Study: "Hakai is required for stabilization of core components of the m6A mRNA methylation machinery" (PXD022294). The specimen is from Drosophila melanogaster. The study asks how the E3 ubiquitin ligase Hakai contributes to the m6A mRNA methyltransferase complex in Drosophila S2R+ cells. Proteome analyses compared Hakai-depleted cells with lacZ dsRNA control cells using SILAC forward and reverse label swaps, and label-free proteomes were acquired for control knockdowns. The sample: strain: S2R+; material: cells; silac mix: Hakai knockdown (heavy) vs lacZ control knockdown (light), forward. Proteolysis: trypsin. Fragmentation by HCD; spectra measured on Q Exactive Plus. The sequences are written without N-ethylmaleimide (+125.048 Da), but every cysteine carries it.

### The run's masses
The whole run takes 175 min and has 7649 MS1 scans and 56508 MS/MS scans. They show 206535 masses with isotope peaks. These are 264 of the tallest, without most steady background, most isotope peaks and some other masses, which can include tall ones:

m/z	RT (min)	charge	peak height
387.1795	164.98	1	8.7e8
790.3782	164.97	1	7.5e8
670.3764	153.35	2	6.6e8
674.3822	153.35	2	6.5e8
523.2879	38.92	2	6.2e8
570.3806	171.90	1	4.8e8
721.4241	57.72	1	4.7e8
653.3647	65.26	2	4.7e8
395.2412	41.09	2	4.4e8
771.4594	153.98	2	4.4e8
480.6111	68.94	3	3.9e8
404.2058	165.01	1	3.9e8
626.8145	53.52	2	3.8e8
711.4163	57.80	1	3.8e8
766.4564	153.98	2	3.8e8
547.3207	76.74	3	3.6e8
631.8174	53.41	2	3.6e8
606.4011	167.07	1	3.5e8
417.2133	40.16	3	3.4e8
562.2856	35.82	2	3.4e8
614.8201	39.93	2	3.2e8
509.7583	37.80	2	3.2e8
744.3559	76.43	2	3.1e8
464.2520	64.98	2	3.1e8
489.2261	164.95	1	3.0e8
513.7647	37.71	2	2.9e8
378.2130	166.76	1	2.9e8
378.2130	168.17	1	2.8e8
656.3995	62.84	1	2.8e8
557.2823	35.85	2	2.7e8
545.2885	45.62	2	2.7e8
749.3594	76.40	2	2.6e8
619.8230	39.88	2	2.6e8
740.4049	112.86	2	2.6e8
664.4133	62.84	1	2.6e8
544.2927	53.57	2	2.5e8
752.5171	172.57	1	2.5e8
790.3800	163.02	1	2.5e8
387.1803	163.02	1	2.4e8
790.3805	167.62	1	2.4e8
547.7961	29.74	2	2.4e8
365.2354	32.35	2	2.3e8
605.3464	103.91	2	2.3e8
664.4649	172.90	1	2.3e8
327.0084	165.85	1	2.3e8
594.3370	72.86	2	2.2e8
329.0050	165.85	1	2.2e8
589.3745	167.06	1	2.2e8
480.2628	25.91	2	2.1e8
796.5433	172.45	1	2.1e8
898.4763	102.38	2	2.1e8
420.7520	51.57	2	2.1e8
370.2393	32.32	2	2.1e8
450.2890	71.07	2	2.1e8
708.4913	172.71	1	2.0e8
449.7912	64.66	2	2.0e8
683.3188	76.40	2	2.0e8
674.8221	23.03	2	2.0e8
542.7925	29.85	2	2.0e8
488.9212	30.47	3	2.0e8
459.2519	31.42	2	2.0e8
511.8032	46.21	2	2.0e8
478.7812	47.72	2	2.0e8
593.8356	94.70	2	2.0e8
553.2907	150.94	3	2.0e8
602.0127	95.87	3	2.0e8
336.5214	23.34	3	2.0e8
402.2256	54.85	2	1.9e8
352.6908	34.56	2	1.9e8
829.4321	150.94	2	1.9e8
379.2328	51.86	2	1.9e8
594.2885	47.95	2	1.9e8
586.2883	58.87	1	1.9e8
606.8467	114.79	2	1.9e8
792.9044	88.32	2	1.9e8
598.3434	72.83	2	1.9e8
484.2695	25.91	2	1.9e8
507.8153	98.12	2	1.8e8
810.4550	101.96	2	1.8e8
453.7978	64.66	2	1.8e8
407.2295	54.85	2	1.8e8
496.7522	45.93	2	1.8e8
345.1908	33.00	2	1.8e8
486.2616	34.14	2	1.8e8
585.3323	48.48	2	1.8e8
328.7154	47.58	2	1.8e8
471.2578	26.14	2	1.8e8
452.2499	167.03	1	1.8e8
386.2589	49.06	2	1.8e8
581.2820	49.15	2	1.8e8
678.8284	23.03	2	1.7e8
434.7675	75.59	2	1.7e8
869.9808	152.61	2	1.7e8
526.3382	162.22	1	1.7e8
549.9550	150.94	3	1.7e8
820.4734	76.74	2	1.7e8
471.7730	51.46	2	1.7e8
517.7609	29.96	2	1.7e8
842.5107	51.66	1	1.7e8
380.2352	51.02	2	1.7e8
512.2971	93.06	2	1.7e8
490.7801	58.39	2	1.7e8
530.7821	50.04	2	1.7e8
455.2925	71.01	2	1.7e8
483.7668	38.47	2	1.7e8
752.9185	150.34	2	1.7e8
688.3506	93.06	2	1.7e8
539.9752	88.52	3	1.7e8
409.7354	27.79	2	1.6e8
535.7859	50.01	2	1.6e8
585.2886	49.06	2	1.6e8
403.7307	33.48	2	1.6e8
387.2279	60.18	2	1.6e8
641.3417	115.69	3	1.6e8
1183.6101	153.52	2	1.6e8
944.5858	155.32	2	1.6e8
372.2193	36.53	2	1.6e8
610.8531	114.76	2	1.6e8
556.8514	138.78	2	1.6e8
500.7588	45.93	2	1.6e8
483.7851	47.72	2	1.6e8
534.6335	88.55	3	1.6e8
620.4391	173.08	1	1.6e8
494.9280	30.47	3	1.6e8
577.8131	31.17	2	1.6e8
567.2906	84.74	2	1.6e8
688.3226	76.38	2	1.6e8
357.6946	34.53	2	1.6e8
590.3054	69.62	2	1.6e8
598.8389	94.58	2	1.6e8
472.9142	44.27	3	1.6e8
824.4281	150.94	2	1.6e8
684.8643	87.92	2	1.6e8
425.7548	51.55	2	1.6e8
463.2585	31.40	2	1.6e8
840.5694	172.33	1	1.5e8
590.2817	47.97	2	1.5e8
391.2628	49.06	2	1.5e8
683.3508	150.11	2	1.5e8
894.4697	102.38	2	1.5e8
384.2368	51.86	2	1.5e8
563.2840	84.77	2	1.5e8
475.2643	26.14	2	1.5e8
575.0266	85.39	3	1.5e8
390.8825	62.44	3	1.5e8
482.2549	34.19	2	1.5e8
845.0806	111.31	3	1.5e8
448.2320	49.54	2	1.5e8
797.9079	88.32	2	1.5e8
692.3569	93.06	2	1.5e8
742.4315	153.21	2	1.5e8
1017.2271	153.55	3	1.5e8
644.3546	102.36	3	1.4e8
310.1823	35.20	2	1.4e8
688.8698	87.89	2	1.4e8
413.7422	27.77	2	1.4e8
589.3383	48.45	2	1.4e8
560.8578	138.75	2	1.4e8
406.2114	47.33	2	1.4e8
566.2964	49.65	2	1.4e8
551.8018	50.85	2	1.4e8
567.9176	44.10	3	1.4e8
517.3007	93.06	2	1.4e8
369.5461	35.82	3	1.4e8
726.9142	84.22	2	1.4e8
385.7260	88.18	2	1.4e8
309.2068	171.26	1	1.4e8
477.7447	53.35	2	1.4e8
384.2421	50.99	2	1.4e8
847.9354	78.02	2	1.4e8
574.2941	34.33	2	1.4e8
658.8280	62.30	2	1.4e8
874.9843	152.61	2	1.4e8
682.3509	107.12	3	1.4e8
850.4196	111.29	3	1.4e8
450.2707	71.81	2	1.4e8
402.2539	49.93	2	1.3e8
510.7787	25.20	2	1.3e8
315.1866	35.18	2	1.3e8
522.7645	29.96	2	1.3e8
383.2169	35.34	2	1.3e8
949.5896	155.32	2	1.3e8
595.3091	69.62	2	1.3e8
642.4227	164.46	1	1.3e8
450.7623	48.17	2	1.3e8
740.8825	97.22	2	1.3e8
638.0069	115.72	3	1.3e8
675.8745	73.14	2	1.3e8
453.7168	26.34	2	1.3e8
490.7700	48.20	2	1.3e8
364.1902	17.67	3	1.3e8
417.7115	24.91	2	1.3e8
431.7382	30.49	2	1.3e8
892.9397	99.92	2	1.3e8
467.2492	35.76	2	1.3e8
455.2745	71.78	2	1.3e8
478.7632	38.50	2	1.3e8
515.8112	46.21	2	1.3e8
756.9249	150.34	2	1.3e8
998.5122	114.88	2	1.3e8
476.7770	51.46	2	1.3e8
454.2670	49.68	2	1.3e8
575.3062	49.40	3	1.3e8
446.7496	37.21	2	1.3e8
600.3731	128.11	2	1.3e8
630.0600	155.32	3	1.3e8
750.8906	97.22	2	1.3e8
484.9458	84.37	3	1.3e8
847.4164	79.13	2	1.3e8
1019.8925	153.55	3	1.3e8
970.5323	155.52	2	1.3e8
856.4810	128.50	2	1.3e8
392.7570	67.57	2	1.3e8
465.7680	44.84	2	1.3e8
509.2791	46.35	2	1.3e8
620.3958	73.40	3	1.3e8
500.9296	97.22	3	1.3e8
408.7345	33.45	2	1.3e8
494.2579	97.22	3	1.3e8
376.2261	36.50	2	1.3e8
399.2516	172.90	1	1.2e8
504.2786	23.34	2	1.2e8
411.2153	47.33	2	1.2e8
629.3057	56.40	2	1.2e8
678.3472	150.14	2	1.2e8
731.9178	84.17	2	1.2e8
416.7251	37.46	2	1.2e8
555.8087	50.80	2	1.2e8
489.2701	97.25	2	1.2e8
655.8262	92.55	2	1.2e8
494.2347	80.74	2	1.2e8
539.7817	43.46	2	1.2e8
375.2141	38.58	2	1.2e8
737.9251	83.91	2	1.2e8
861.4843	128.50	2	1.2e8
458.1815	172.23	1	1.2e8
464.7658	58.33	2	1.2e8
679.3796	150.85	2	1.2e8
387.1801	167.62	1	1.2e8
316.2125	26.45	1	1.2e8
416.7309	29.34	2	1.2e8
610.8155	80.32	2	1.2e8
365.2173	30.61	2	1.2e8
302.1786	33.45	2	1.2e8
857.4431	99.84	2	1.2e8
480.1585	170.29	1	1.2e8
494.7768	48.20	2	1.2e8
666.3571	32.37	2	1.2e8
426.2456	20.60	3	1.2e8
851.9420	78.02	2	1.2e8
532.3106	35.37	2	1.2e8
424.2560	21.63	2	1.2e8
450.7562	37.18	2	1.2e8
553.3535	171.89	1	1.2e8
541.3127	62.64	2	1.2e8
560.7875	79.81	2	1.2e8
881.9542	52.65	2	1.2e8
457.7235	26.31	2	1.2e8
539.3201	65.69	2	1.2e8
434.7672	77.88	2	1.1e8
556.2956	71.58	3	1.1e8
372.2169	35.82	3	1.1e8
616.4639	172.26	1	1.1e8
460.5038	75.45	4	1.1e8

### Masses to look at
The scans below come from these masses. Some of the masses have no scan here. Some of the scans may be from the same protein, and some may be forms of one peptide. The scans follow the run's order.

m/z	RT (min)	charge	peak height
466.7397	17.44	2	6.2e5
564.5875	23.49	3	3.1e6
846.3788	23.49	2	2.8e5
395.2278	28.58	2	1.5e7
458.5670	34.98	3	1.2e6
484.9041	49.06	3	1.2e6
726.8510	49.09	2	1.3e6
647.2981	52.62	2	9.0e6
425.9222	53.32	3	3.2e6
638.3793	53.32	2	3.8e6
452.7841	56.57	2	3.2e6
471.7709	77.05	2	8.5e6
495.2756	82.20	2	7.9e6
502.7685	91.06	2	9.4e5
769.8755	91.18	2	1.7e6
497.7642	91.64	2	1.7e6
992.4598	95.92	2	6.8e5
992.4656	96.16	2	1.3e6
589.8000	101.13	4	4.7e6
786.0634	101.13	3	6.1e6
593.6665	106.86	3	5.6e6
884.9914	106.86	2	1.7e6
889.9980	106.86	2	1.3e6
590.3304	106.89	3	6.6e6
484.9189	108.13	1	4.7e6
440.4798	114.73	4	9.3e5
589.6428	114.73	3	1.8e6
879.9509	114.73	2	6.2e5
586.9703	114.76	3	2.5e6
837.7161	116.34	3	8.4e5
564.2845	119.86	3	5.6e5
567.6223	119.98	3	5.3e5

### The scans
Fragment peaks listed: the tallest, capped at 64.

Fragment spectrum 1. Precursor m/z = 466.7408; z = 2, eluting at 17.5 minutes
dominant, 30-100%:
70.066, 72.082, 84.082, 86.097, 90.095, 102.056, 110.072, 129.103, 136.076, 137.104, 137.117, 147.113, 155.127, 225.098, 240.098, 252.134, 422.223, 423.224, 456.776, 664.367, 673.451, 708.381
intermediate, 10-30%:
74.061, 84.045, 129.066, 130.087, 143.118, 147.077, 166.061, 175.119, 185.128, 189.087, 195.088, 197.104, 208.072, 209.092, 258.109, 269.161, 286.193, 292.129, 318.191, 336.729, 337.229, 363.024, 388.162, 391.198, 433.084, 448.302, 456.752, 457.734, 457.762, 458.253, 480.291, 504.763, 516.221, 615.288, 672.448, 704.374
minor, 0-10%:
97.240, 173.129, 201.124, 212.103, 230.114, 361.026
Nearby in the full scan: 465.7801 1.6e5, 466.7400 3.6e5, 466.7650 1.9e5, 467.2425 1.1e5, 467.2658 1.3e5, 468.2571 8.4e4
Peaks accounted for: 72.082 = immonium V | 84.045 = immonium Q-NH3 | 110.072 = immonium H | 136.076 = immonium Y | 137.117 = y1-H2O | 155.127 = y1 | 197.104 = a2 | 225.098 = b2 | 318.191 = y2 | 388.162 = b3 | 391.198 = internal YQV | 423.224 = y6^2+ | 457.734 = p-H2O^2+ | 516.221 = b4 | 615.288 = b5 | 708.381 = y5
Peptide: SHYQVYK[Label:13C(6)15N(2)], confident, 99%

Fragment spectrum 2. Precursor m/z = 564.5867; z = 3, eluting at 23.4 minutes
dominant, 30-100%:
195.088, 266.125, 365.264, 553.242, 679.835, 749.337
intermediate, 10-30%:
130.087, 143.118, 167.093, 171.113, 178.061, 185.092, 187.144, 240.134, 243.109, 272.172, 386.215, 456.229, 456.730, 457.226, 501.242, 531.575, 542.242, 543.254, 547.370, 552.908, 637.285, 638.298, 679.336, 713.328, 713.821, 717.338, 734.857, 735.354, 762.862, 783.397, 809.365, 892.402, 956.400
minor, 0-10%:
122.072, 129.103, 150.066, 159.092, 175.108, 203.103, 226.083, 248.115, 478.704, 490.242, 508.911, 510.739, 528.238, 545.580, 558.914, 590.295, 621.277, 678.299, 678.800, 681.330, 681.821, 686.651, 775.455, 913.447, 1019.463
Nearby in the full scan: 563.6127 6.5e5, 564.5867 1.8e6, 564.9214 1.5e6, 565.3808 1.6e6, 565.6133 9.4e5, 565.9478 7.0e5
Peaks accounted for: 159.092 = immonium W | 167.093 = a2 | 195.088 = b2 | 248.115 = b3-H2O | 266.125 = b3 | 272.172 = y2 | 386.215 = y3 | 478.704 = y8^2+ | 501.242 = y4 | 528.238 = y9^2+ | 543.254 = p-CH4SO^3+ | 545.580 = y14^3+ | 558.914 = p-NH3^3+ | 621.277 = y10^2+ | 637.285 = b6 | 638.298 = y5 | 678.299 = y11^2+ | 678.800 = y11^2+ iso1 | 681.821 = y12-CH4SO^2+ | 713.821 = y12^2+ | 717.338 = y13-CH4SO^2+ | 749.337 = y13^2+ | 809.365 = y7 | 892.402 = y8-CH4SO | 956.400 = y8
Peptide: GHAANWVM[Oxidation]GNHDNPR, confident, 99%

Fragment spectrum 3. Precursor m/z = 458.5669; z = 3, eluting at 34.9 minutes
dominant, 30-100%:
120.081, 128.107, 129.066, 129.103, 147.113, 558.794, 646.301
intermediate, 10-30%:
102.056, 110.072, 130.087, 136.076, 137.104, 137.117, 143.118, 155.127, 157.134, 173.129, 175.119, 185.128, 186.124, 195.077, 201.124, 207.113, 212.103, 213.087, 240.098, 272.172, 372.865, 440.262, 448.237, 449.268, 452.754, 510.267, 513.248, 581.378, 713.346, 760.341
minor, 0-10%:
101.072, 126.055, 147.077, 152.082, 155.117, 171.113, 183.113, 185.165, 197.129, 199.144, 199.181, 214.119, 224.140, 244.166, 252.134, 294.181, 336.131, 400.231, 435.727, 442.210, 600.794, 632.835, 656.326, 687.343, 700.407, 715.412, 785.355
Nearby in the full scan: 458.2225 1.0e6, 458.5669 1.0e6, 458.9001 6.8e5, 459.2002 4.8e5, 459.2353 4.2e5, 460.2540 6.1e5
Peaks accounted for: 101.072 = immonium Q | 102.056 = a1 | 129.103 = y1-H2O | 130.087 = y1-NH3 | 136.076 = immonium Y | 147.113 = y1 | 240.098 = b2-H2O | 244.166 = y2 | 372.865 = y9^3+ | 452.754 = y7^2+ | 510.267 = y8^2+ | 558.794 = y9^2+ | 687.343 = p^2+
Peptide: EQPDLNYRNPK, confident, 99%

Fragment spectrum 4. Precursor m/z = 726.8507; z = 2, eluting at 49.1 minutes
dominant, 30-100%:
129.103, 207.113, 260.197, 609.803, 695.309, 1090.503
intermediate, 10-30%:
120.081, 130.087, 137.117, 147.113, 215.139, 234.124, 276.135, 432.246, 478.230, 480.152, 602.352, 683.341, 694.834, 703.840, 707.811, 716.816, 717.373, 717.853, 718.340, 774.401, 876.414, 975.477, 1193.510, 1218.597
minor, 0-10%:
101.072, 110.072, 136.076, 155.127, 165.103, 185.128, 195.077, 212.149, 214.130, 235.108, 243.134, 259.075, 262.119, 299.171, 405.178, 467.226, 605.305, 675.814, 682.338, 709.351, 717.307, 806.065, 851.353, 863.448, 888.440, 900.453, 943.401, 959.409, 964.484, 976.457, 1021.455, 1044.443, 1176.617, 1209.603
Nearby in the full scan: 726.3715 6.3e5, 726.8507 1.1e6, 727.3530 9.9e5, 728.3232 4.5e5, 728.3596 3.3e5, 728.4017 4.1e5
Peaks accounted for: 120.081 = immonium F | 129.103 = y1-H2O | 130.087 = y1-NH3 | 147.113 = y1 | 207.113 = a2 | 235.108 = b2 | 260.197 = y2 | 432.246 = y4 | 478.230 = b4 | 602.352 = y6 | 609.803 = y12^2+ | 683.341 = y13^2+ | 717.373 = y7 | 717.853 = p-H2O^2+ | 718.340 = p-NH3^2+ | 774.401 = y8 | 851.353 = b8 | 888.440 = y9 | 975.477 = y10 | 1021.455 = b10 | 1090.503 = y11 | 1193.510 = b12 | 1218.597 = y12
Peptide: SFKDSNGDGIGDLK, confident, 99%

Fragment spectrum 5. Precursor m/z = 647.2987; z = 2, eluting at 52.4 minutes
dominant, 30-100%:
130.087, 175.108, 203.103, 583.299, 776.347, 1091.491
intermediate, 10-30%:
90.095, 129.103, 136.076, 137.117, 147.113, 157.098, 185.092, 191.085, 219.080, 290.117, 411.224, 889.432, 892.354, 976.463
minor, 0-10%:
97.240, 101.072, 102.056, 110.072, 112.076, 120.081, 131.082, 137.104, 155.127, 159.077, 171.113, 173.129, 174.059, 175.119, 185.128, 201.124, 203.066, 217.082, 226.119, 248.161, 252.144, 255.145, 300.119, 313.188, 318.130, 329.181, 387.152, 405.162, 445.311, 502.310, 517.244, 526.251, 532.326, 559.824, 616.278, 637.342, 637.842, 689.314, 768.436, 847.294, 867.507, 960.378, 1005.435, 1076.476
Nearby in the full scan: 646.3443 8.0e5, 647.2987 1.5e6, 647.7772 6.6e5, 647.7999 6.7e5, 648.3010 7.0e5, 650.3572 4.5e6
Peaks accounted for: 129.103 = y1-H2O | 130.087 = y1-NH3 | 136.076 = immonium Y | 147.113 = y1 | 173.129 = internal SL-CO | 175.108 = a2 | 185.092 = b2-H2O | 201.124 = internal SL | 203.066 = internal DS | 203.103 = b2 | 217.082 = internal TD | 248.161 = y2 | 300.119 = b3-H2O | 318.130 = b3 | 387.152 = b4-H2O | 405.162 = b4 | 411.224 = y3 | 526.251 = y4 | 689.314 = y5 | 776.347 = y6 | 889.432 = y7 | 976.463 = y8 | 1091.491 = y9
Peptide: TTDSLSYDYTK, confident, 99%

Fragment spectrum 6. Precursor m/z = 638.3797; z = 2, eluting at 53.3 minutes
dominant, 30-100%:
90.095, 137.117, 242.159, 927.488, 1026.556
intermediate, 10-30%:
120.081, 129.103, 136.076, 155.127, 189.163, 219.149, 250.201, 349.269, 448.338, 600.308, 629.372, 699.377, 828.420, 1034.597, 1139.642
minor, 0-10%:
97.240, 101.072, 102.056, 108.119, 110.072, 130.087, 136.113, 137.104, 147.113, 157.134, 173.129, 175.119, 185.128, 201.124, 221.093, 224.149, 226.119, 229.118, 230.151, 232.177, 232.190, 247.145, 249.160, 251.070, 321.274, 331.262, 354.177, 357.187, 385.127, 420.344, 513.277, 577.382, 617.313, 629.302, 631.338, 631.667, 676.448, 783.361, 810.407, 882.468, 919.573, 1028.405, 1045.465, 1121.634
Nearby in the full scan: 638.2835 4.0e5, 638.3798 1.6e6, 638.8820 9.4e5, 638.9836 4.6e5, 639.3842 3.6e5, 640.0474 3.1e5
Peaks accounted for: 102.056 = immonium E | 137.117 = y1-H2O | 155.127 = y1 | 201.124 = internal VE-CO | 224.149 = y2-H2O | 229.118 = internal VE | 232.190 = b2-H2O | 242.159 = y2 | 250.201 = b2 | 321.274 = a3 | 331.262 = b3-H2O | 349.269 = b3 | 357.187 = y3 | 420.344 = a4 | 448.338 = b4 | 513.277 = y5 | 577.382 = b5 | 600.308 = y6 | 629.372 = p-H2O^2+ | 676.448 = b6 | 699.377 = y7 | 810.407 = y8-H2O | 828.420 = y8 | 919.573 = b9 | 927.488 = y9 | 1026.556 = y10 | 1034.597 = b10 | 1121.634 = b11 | 1139.642 = y11
Peptide: K[Label:13C(6)15N(2)]LVVEVSGVDSK[Label:13C(6)15N(2)], confident, 99%

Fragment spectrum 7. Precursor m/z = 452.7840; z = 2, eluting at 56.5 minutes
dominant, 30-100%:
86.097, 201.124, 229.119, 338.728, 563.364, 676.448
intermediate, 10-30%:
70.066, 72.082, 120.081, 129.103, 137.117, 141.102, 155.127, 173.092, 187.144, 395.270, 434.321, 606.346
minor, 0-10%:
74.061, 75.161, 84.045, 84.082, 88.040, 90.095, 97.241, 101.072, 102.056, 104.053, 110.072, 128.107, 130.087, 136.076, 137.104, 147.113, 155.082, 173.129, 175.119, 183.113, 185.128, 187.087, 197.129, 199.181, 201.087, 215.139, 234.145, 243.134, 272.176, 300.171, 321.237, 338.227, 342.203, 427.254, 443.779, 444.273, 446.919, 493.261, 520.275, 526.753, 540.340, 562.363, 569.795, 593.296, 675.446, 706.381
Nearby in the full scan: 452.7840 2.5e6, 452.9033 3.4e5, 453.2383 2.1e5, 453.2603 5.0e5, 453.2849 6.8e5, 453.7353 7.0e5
Peaks accounted for: 84.045 = immonium E-H2O | 86.097 = immonium L/I | 88.040 = a1 | 102.056 = immonium E | 137.117 = y1-H2O | 155.127 = y1 | 201.124 = a2 | 215.139 = internal LE-CO | 229.119 = b2 | 243.134 = internal LE | 321.237 = y2 | 338.728 = y5^2+ | 342.203 = b3 | 395.270 = y6^2+ | 434.321 = y3 | 443.779 = p-H2O^2+ | 444.273 = p-NH3^2+ | 563.364 = y4 | 676.448 = y5
Peptide: DLLELR[Label:13C(6)15N(4)]K[Label:13C(6)15N(2)], confident, 99%

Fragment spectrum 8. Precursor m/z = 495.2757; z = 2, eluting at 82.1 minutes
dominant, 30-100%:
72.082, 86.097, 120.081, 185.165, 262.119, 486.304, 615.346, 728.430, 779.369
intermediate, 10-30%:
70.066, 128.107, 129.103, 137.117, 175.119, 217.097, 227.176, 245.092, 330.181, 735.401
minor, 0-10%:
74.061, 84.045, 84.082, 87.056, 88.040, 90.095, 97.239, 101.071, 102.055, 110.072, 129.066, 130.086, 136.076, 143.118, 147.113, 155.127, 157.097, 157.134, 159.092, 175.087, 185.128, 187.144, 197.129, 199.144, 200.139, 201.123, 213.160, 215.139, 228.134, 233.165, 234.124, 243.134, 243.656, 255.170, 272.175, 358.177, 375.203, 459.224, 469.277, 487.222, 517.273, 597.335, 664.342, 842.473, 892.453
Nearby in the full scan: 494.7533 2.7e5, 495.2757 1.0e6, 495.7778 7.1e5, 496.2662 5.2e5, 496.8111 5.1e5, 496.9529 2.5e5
Peaks accounted for: 70.066 = immonium P | 74.061 = immonium T | 84.045 = immonium E-H2O | 86.097 = immonium L/I | 87.056 = immonium N | 102.055 = immonium E | 120.081 = immonium F | 175.119 = y1 | 187.144 = internal LT-CO | 197.129 = internal LT-H2O | 200.139 = internal NI-CO | 215.139 = internal LT | 228.134 = internal NI | 234.124 = a2 | 243.134 = internal IE | 243.656 = y4^2+ | 245.092 = b2-NH3 | 262.119 = b2 | 358.177 = b3-NH3 | 375.203 = b3 | 469.277 = y4-NH3 | 486.304 = y4 | 487.222 = b4-NH3 | 597.335 = y5-H2O | 615.346 = y5 | 728.430 = y6 | 842.473 = y7
Peptide: FNIEPLTR, confident, 99%

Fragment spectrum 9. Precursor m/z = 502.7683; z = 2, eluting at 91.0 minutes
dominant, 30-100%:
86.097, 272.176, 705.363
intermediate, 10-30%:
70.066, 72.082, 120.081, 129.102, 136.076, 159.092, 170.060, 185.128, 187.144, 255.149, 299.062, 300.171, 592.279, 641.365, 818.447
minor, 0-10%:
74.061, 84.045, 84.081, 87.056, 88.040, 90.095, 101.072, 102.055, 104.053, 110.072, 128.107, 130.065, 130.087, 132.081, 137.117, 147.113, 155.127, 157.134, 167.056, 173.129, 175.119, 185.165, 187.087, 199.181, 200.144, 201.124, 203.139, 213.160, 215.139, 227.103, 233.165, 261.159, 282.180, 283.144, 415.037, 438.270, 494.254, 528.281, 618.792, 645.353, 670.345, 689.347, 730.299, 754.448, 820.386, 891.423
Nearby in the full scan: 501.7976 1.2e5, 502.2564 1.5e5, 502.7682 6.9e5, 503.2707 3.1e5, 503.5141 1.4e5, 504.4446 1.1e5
Peaks accounted for: 70.066 = immonium P | 86.097 = immonium L/I | 104.053 = immonium M | 136.076 = immonium Y | 159.092 = immonium W | 185.128 = y1 | 272.176 = a2 | 282.180 = y2 | 300.171 = b2 | 494.254 = p-NH3^2+ | 528.281 = y4-CH4SO | 592.279 = y4 | 641.365 = y5-CH4SO | 705.363 = y5 | 754.448 = y6-CH4SO | 818.447 = y6
Peptide: WLIYM[Oxidation]PR[Label:13C(6)15N(4)], confident, 99%

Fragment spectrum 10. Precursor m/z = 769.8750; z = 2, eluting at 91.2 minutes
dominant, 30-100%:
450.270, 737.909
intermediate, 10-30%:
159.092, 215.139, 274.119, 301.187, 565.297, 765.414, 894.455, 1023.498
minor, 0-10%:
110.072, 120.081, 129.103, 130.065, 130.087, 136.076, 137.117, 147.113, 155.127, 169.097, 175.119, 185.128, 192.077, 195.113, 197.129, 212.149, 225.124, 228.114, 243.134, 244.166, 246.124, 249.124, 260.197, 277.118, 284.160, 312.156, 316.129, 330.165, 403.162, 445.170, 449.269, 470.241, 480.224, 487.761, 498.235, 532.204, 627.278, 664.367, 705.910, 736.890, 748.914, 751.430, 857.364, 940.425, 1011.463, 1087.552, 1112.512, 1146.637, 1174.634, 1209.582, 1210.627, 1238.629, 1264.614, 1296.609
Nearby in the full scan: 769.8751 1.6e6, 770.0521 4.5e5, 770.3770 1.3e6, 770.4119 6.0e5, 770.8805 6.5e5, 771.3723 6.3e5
Peaks accounted for: 159.092 = immonium W | 169.097 = internal PA | 185.128 = y1 | 195.113 = internal PP | 215.139 = a2 | 225.124 = b2-H2O | 243.134 = b2 | 246.124 = internal SW-CO | 274.119 = internal SW | 312.156 = b3-H2O | 316.129 = internal WE | 330.165 = b3 | 403.162 = internal SWE | 445.170 = internal WEE | 450.270 = y4 | 498.235 = b4-H2O | 532.204 = internal SWEE | 565.297 = y5 | 627.278 = b5-H2O | 664.367 = y6 | 765.414 = y7 | 857.364 = b7-H2O | 894.455 = y8 | 1023.498 = y9 | 1209.582 = y10 | 1296.609 = y11
Peptide: ELSWEETVDPPAR[Label:13C(6)15N(4)], confident, 99%

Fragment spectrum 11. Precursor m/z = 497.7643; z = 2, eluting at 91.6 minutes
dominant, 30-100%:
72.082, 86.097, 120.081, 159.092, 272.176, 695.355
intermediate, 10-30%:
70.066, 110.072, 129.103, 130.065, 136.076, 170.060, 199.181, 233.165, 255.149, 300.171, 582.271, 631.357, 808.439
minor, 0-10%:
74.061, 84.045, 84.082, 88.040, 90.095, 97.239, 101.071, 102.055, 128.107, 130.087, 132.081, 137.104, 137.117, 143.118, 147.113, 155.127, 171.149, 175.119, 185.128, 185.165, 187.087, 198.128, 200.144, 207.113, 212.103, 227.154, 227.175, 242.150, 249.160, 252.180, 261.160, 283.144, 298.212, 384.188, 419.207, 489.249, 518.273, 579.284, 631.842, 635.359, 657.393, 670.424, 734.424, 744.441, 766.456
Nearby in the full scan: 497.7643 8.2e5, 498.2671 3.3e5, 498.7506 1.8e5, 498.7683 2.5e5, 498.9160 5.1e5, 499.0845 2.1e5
Relative to scan 9, this peptide measures about 10.01 Da lighter. Recurring here: that scan's b2. Shifted by that mass: that scan's y1 to 175.119, y4 to 582.271, y5 to 695.355, y6 to 808.439.
Peaks accounted for: 70.066 = immonium P | 86.097 = immonium L/I | 136.076 = immonium Y | 159.092 = immonium W | 175.119 = y1 | 199.181 = internal LI-CO | 227.175 = internal LI | 300.171 = b2 | 419.207 = y3 | 489.249 = p-NH3^2+ | 518.273 = y4-CH4SO | 582.271 = y4 | 631.357 = y5-CH4SO | 695.355 = y5 | 744.441 = y6-CH4SO | 808.439 = y6
Peptide: WLIYM[Oxidation]PR, confident, 99%

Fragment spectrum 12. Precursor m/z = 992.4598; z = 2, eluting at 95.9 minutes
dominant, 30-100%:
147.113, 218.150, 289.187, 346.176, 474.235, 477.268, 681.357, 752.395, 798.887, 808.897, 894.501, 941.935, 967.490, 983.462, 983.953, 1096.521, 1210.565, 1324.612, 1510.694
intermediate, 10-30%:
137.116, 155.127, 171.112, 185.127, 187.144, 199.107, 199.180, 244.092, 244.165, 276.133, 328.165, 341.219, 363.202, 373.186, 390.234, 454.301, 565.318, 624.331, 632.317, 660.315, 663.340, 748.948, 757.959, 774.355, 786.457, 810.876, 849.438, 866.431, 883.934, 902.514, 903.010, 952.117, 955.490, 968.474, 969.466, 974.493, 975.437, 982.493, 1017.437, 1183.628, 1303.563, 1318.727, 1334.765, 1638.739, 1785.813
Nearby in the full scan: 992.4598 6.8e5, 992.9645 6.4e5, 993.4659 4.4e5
Peaks accounted for: 147.113 = y1 | 171.112 = a2 | 199.107 = b2 | 218.150 = y2 | 244.092 = internal NE | 276.133 = internal FQ | 289.187 = y3 | 328.165 = b3-H2O | 346.176 = b3 | 373.186 = internal PFQ | 390.234 = y4 | 474.235 = b4 | 477.268 = y5 | 624.331 = y6 | 632.317 = a5 | 660.315 = b5 | 663.340 = y7-H2O | 681.357 = y7 | 752.395 = y8 | 774.355 = b6 | 810.876 = y15-H2O^2+ | 866.431 = y9 | 941.935 = y17^2+ | 967.490 = y10 | 983.462 = p-H2O^2+ | 983.953 = p-NH3^2+ | 1017.437 = b8 | 1096.521 = y11 | 1210.565 = y12 | 1303.563 = b11 | 1324.612 = y13 | 1510.694 = y14 | 1638.739 = y15 | 1785.813 = y16
Peptide: TPFQWNNETNAGFSTAAK, probable, 90%

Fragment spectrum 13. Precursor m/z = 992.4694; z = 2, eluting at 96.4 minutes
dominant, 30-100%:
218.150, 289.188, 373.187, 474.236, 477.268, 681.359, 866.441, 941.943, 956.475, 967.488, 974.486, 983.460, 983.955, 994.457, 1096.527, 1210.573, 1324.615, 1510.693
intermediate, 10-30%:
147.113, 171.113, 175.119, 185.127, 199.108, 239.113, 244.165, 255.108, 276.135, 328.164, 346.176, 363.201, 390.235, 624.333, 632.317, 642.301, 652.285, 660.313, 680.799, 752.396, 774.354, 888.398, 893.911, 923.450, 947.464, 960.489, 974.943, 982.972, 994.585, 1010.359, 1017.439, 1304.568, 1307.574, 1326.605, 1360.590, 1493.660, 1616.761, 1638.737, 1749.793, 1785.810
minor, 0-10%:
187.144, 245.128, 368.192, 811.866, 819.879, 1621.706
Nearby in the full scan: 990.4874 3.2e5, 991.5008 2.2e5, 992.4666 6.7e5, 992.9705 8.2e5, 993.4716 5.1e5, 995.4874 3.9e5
The same precursor as scan 12. Shared peaks include scan 12's y10, y11, y12, y13, y14, y15, y16 and y17^2+.
Peaks accounted for: 147.113 = y1 | 171.113 = a2 | 199.108 = b2 | 218.150 = y2 | 245.128 = internal PF | 276.135 = internal FQ | 289.188 = y3 | 328.164 = b3-H2O | 346.176 = b3 | 373.187 = internal PFQ | 390.235 = y4 | 474.236 = b4 | 477.268 = y5 | 624.333 = y6 | 632.317 = a5 | 642.301 = b5-H2O | 660.313 = b5 | 681.359 = y7 | 752.396 = y8 | 774.354 = b6 | 819.879 = y15^2+ | 866.441 = y9 | 888.398 = b7 | 941.943 = y17^2+ | 967.488 = y10 | 983.460 = p-H2O^2+ | 983.955 = p-NH3^2+ | 1017.439 = b8 | 1096.527 = y11 | 1210.573 = y12 | 1307.574 = y13-NH3 | 1324.615 = y13 | 1360.590 = b12 | 1493.660 = y14-NH3 | 1510.693 = y14 | 1621.706 = y15-NH3 | 1638.737 = y15 | 1785.810 = y16
Peptide: TPFQWNNETNAGFSTAAK, confident, 99%

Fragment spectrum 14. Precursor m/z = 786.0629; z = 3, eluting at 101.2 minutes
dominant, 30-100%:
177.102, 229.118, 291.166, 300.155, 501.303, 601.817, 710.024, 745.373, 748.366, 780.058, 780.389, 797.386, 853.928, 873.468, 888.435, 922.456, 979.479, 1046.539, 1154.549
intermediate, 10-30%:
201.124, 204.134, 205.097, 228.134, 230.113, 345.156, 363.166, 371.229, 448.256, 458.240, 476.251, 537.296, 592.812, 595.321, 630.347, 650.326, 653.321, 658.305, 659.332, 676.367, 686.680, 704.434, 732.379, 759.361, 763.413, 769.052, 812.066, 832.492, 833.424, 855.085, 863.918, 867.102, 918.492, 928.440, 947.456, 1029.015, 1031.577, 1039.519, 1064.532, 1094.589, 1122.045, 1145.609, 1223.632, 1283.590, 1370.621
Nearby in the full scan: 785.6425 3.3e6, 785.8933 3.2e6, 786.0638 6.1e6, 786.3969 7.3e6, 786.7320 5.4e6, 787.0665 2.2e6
Peaks accounted for: 201.124 = a2 | 204.134 = y2 | 229.118 = b2 | 291.166 = y3 | 300.155 = b3 | 501.303 = y5 | 537.296 = y10^2+ | 592.812 = y11-H2O^2+ | 601.817 = y11^2+ | 630.347 = y6 | 650.326 = b6 | 659.332 = y12^2+ | 710.024 = y19^3+ | 745.373 = y7 | 748.366 = y20^3+ | 763.413 = b7 | 780.058 = p-H2O^3+ | 780.389 = p-NH3^3+ | 797.386 = y14^2+ | 853.928 = y15^2+ | 863.918 = b15^2+ | 873.468 = y8 | 922.456 = y16^2+ | 928.440 = b16^2+ | 979.479 = y17^2+ | 1029.015 = y18^2+ | 1039.519 = b9 | 1064.532 = y19^2+ | 1122.045 = y20^2+ | 1154.549 = b10 | 1283.590 = b11 | 1370.621 = b12
Peptide: IDAVNHLFEDESLKDEPLSGK, confident, 99%
Likely interfering peptide: GFTGITQEYERPQM[Oxidation]PELVVNTHGYTVR [z=4] - 205.097 = b2 | 363.166 = b4 | 476.251 = b5 | 595.321 = y5 | 732.379 = y6 | 833.424 = y7 | 1046.539 = y9 | 1145.609 = y10

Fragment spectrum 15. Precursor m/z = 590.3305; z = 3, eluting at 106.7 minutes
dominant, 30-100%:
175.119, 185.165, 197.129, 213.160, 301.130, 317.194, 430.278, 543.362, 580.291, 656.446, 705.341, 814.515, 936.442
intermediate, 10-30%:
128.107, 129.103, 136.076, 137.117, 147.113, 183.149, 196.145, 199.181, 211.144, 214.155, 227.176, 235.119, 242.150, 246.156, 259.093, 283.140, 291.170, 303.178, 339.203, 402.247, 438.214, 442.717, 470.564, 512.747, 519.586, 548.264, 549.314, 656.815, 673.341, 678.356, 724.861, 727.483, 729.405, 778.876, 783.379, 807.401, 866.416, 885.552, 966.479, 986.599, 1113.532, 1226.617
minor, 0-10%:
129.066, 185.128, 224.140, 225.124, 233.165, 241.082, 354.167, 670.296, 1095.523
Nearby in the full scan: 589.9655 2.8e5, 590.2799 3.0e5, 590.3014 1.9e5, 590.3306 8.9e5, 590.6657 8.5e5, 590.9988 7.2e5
Peaks accounted for: 136.076 = immonium Y | 175.119 = y1 | 185.128 = internal AL | 199.181 = internal LL-CO | 227.176 = internal LL | 235.119 = internal HP | 246.156 = y2 | 283.140 = internal PGQ | 301.130 = b2 | 317.194 = y3 | 430.278 = y4 | 442.717 = b8^2+ | 512.747 = b10-H2O^2+ | 543.362 = y5 | 548.264 = b11-H2O^2+ | 656.446 = y6 | 670.296 = b6 | 727.483 = y7 | 783.379 = b7 | 814.515 = y8 | 866.416 = b8-H2O | 885.552 = y9 | 986.599 = y10 | 1095.523 = b11-H2O | 1113.532 = b11 | 1226.617 = b12
Peptide: YHPGQSLTASALLLAAR, confident, 99%

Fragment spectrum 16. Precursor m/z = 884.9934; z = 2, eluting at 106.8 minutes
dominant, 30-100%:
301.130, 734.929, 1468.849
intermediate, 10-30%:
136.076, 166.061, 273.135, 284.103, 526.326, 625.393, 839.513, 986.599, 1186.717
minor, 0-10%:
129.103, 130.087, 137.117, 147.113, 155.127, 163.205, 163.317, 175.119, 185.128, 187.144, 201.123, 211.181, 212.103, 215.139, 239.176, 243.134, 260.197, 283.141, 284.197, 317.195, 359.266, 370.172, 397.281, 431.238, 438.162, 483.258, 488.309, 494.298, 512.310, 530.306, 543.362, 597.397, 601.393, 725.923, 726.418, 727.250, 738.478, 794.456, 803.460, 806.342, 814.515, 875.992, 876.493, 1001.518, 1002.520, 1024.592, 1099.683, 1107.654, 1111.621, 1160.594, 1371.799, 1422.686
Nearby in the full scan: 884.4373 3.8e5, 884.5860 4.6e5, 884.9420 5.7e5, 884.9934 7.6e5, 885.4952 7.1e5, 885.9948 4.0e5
Same neutral mass as scan 15, at another charge and at about the same time. The peaks in common include scan 15's b2, y1, y3, y5, y8 and y10.
Peaks accounted for: 136.076 = immonium Y | 175.119 = y1 | 185.128 = internal AL | 187.144 = internal LT-CO | 201.123 = internal SL | 215.139 = internal LT | 273.135 = a2 | 283.141 = internal PGQ | 301.130 = b2 | 317.195 = y3 | 370.172 = internal PGQS | 483.258 = internal PGQSL | 543.362 = y5 | 725.923 = y15-H2O^2+ | 726.418 = y15-NH3^2+ | 734.929 = y15^2+ | 794.456 = y16-H2O^2+ | 803.460 = y16^2+ | 814.515 = y8 | 875.992 = p-H2O^2+ | 876.493 = p-H2O^2+ iso1 | 986.599 = y10 | 1099.683 = y11 | 1186.717 = y12 | 1371.799 = y14 | 1468.849 = y15
Peptide: YHPGQSLTASALLLAAR, confident, 99%

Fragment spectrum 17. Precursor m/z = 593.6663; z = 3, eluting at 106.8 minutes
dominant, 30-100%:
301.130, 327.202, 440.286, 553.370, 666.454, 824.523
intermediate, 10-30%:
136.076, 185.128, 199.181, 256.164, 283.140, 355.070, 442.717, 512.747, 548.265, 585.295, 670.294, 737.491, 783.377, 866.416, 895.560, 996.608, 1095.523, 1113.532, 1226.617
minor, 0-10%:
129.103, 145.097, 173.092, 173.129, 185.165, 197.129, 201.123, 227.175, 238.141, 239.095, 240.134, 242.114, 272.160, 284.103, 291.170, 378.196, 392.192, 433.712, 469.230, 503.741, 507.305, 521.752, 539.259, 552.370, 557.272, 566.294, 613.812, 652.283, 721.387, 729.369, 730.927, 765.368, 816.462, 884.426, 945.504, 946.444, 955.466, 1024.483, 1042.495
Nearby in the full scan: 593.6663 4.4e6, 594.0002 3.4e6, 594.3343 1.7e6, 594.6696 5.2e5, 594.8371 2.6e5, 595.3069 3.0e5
Relative to scan 16, the neutral mass is about 10.00 Da heavier. The peaks in common include scan 16's b2. Shifted by that mass: scan 16's y1 to 185.128, y3 to 327.202, y5 to 553.370, y8 to 824.523, y10 to 996.608.
Peaks accounted for: 136.076 = immonium Y | 145.097 = internal TA-CO | 173.092 = internal TA | 173.129 = internal SL-CO | 185.128 = y1 | 199.181 = internal LL-CO | 201.123 = internal SL | 227.175 = internal LL | 256.164 = y2 | 272.160 = internal SAL | 283.140 = internal PGQ | 301.130 = b2 | 327.202 = y3 | 392.192 = b7^2+ | 433.712 = b8-H2O^2+ | 440.286 = y4 | 442.717 = b8^2+ | 469.230 = b9-H2O^2+ | 512.747 = b10-H2O^2+ | 521.752 = b10^2+ | 548.265 = b11-H2O^2+ | 553.370 = y5 | 557.272 = b11^2+ | 613.812 = b12^2+ | 652.283 = b6-H2O | 666.454 = y6 | 670.294 = b6 | 730.927 = y15-H2O^2+ | 737.491 = y7 | 765.368 = b7-H2O | 783.377 = b7 | 824.523 = y8 | 866.416 = b8-H2O | 884.426 = b8 | 895.560 = y9 | 955.466 = b9 | 996.608 = y10 | 1024.483 = b10-H2O | 1042.495 = b10 | 1095.523 = b11-H2O | 1113.532 = b11 | 1226.617 = b12
Peptide: YHPGQSLTASALLLAAR[Label:13C(6)15N(4)], confident, 99%

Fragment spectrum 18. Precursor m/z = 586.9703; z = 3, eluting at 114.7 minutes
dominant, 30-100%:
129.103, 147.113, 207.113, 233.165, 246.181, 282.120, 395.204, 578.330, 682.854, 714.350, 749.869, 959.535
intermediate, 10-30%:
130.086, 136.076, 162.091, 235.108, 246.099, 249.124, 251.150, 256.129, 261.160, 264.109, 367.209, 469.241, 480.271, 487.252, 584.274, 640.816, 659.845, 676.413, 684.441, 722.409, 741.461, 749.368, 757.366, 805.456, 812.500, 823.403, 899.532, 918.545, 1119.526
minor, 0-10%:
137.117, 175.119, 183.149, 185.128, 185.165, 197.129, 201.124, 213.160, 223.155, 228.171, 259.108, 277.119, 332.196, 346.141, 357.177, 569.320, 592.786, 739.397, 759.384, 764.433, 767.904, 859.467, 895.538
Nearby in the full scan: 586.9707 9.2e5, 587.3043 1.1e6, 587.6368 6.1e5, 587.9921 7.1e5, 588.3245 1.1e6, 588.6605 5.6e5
Peaks accounted for: 129.103 = y1-H2O | 130.086 = y1-NH3 | 147.113 = y1 | 228.171 = y2-H2O | 246.181 = y2 | 264.109 = b3-H2O | 282.120 = b3 | 367.209 = a4 | 395.204 = b4 | 584.274 = b10-NH3^2+ | 592.786 = b10^2+ | 640.816 = b11-NH3^2+ | 682.854 = y11^2+ | 722.409 = y6 | 739.397 = y12^2+ | 757.366 = b13^2+ | 859.467 = y7
Peptide: GSHLPFNFHFITDVK, confident, 99%

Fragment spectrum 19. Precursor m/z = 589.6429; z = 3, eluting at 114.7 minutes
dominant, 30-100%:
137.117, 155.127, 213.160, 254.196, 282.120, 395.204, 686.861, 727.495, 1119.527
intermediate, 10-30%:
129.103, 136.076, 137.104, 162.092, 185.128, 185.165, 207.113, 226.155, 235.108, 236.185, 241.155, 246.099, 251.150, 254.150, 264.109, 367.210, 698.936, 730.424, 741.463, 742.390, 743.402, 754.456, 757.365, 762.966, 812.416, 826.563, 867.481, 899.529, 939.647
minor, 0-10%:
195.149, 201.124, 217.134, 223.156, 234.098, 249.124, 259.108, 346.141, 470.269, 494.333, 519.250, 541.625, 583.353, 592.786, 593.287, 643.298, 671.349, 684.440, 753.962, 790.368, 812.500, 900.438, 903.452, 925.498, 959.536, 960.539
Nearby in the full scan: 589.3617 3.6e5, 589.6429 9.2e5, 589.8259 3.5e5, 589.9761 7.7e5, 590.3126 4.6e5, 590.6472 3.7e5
Compared with scan 18, the neutral mass is about 8.02 Da heavier. Recurring here: scan 18's b3, b4, b10^2+ and b13^2+. Moved by the same mass, divided by the ion's charge: that scan's y1 to 155.127, y2 to 254.196, y6 to 730.424, y7 to 867.481, y11^2+ to 686.861.
Peaks accounted for: 137.117 = y1-H2O | 155.127 = y1 | 236.185 = y2-H2O | 254.196 = y2 | 264.109 = b3-H2O | 282.120 = b3 | 367.210 = a4 | 395.204 = b4 | 470.269 = y4 | 519.250 = b9^2+ | 541.625 = y13^3+ | 583.353 = y5 | 592.786 = b10^2+ | 593.287 = b10^2+ iso1 | 643.298 = internal PFNFH | 686.861 = y11^2+ | 730.424 = y6 | 743.402 = y12^2+ | 757.365 = b13^2+ | 790.368 = internal PFNFHF | 867.481 = y7 | 900.438 = b8
Peptide: GSHLPFNFHFITDVK[Label:13C(6)15N(2)], confident, 99%

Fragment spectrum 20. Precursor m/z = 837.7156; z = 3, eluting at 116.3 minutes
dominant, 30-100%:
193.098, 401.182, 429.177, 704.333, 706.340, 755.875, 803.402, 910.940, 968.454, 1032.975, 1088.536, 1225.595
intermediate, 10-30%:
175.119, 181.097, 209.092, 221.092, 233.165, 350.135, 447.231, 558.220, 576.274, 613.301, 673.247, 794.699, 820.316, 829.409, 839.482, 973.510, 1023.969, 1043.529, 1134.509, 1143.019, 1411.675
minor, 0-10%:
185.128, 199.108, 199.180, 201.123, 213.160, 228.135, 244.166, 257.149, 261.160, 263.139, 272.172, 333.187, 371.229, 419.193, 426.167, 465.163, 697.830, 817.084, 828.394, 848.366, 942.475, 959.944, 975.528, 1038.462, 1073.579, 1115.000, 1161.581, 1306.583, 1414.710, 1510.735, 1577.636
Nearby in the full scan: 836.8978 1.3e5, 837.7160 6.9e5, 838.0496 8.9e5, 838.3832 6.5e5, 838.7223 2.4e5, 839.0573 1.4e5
Peaks accounted for: 175.119 = y1 | 193.098 = internal GY-CO | 199.108 = a2 | 209.092 = b2-H2O | 213.160 = internal IV | 221.092 = internal GY | 228.135 = internal VQ | 263.139 = internal YV | 333.187 = y3 | 350.135 = internal GYE | 426.167 = internal DFY | 429.177 = b4-H2O | 447.231 = y4 | 465.163 = internal GYED | 558.220 = b5-H2O | 576.274 = y5 | 613.301 = y11^2+ | 673.247 = b6-H2O | 697.830 = y12-NH3^2+ | 704.333 = y6 | 706.340 = y12^2+ | 755.875 = y13^2+ | 794.699 = y20^3+ | 803.402 = y7 | 820.316 = b7-H2O | 828.394 = y14-H2O^2+ | 910.940 = y15^2+ | 959.944 = y16-NH3^2+ | 968.454 = y16^2+ | 973.510 = y9 | 1023.969 = y17-H2O^2+ | 1032.975 = y17^2+ | 1088.536 = y10 | 1134.509 = y19-NH3^2+ | 1143.019 = y19^2+ | 1225.595 = y11 | 1411.675 = y12 | 1510.735 = y13 | 1577.636 = b13-H2O
Peptide: EPGYEDFYVWHDGIVQENGTR, confident, 99%

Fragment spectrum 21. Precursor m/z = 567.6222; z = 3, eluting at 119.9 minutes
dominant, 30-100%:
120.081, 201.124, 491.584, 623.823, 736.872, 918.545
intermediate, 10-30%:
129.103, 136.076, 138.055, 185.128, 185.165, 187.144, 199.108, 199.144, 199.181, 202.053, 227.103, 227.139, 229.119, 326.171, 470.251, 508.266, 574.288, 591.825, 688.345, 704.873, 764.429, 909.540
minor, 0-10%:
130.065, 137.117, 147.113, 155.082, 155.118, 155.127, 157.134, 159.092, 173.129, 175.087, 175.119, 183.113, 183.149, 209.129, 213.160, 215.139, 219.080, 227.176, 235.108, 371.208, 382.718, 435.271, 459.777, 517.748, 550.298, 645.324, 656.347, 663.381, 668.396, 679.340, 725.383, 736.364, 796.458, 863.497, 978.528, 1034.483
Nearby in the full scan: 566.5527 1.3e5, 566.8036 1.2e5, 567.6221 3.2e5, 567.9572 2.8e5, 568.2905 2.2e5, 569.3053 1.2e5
Peaks accounted for: 159.092 = immonium W | 185.128 = y1 | 201.124 = a2 | 229.119 = b2 | 326.171 = b3 | 371.208 = y2 | 491.584 = y11^3+ | 508.266 = y3 | 517.748 = y7^2+ | 574.288 = y8^2+ | 591.825 = y9-CH4SO^2+ | 623.823 = y9^2+ | 645.324 = y4 | 656.347 = y10-CH4SO^2+ | 679.340 = y10-H2O^2+ | 688.345 = y10^2+ | 704.873 = y11-CH4SO^2+ | 736.872 = y11^2+ | 1034.483 = y7
Peptide: DLPEVLEM[Oxidation]IHHWR[Label:13C(6)15N(4)], confident, 99%

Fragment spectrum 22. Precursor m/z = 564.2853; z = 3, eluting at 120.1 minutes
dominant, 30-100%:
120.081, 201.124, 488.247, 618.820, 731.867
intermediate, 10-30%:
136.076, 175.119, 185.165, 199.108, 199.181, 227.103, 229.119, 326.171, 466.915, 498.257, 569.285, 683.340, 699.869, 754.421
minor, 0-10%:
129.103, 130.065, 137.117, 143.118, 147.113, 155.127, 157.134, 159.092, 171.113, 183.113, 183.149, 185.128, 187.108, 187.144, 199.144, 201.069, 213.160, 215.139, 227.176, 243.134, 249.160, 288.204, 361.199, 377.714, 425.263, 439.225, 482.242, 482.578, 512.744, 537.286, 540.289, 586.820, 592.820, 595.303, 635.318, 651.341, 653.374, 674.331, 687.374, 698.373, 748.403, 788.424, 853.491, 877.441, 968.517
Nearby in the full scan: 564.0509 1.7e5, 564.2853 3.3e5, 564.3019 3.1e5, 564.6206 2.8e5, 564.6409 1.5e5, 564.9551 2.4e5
Relative to scan 21, this peptide measures about 10.01 Da lighter. Shared peaks include that scan's b2 and b3. Shifted by that mass, divided by the ion's charge: that scan's y1 to 175.119, y2 to 361.199, y3 to 498.257, y4 to 635.318, y7^2+ to 512.744.
Peaks accounted for: 159.092 = immonium W | 175.119 = y1 | 201.124 = a2 | 229.119 = b2 | 326.171 = b3 | 361.199 = y2 | 488.247 = y11^3+ | 498.257 = y3 | 512.744 = y7^2+ | 537.286 = y8-CH4SO^2+ | 569.285 = y8^2+ | 586.820 = y9-CH4SO^2+ | 618.820 = y9^2+ | 635.318 = y4 | 651.341 = y10-CH4SO^2+ | 674.331 = y10-H2O^2+ | 683.340 = y10^2+ | 699.869 = y11-CH4SO^2+ | 731.867 = y11^2+ | 748.403 = y5
Peptide: DLPEVLEM[Oxidation]IHHWR, probable, 95%

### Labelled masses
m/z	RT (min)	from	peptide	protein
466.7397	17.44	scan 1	SHYQVYK[Label:13C(6)15N(2)]	Mal-B2
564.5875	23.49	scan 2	GHAANWVM[Oxidation]GNHDNPR	Mal-B2
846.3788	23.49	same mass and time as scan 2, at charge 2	GHAANWVM[Oxidation]GNHDNPR	Mal-B2
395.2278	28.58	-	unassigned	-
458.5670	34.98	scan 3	EQPDLNYRNPK	Mal-B2
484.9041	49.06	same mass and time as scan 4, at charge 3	SFKDSNGDGIGDLK	Mal-B2
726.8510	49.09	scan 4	SFKDSNGDGIGDLK	Mal-B2
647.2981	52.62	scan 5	TTDSLSYDYTK	Mal-B2
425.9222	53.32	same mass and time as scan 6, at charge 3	K[Label:13C(6)15N(2)]LVVEVSGVDSK[Label:13C(6)15N(2)]	Mal-B2
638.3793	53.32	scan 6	K[Label:13C(6)15N(2)]LVVEVSGVDSK[Label:13C(6)15N(2)]	Mal-B2
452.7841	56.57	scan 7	DLLELR[Label:13C(6)15N(4)]K[Label:13C(6)15N(2)]	Mal-B2
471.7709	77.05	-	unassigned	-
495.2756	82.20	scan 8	FNIEPLTR	Mal-B2
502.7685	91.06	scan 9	WLIYM[Oxidation]PR[Label:13C(6)15N(4)]	Mal-B2
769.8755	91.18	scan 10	ELSWEETVDPPAR[Label:13C(6)15N(4)]	Mal-B2
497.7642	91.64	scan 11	WLIYM[Oxidation]PR	Mal-B2
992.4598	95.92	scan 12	TPFQWNNETNAGFSTAAK	Mal-B2
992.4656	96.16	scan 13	TPFQWNNETNAGFSTAAK	Mal-B2
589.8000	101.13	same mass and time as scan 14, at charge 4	IDAVNHLFEDESLKDEPLSGK	Mal-B2
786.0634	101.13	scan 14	IDAVNHLFEDESLKDEPLSGK	Mal-B2
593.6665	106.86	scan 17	YHPGQSLTASALLLAAR[Label:13C(6)15N(4)]	a variant or close relative of Mal-B2
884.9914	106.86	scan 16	YHPGQSLTASALLLAAR	a variant or close relative of Mal-B2
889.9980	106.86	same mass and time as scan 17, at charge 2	YHPGQSLTASALLLAAR[Label:13C(6)15N(4)]	a variant or close relative of Mal-B2
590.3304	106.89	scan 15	YHPGQSLTASALLLAAR	a variant or close relative of Mal-B2
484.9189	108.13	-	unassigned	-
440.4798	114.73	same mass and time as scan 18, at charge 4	GSHLPFNFHFITDVK	Mal-B2
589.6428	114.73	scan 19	GSHLPFNFHFITDVK[Label:13C(6)15N(2)]	Mal-B2
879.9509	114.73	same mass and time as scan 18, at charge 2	GSHLPFNFHFITDVK	Mal-B2
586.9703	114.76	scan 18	GSHLPFNFHFITDVK	Mal-B2
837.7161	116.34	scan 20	EPGYEDFYVWHDGIVQENGTR	Mal-B2
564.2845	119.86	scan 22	DLPEVLEM[Oxidation]IHHWR	Mal-B2
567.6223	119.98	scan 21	DLPEVLEM[Oxidation]IHHWR[Label:13C(6)15N(4)]	Mal-B2

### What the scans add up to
- Scans 1, 2, 3, 4, 5, 6, 7, 8, 9, 10, 11, 12, 13, 14, 15, 16, 17, 18, 19, 20, 21 and 22: 16 peptides of alpha-glucosidase (Mal-B2, A0A4P1SA55) or of its close relatives.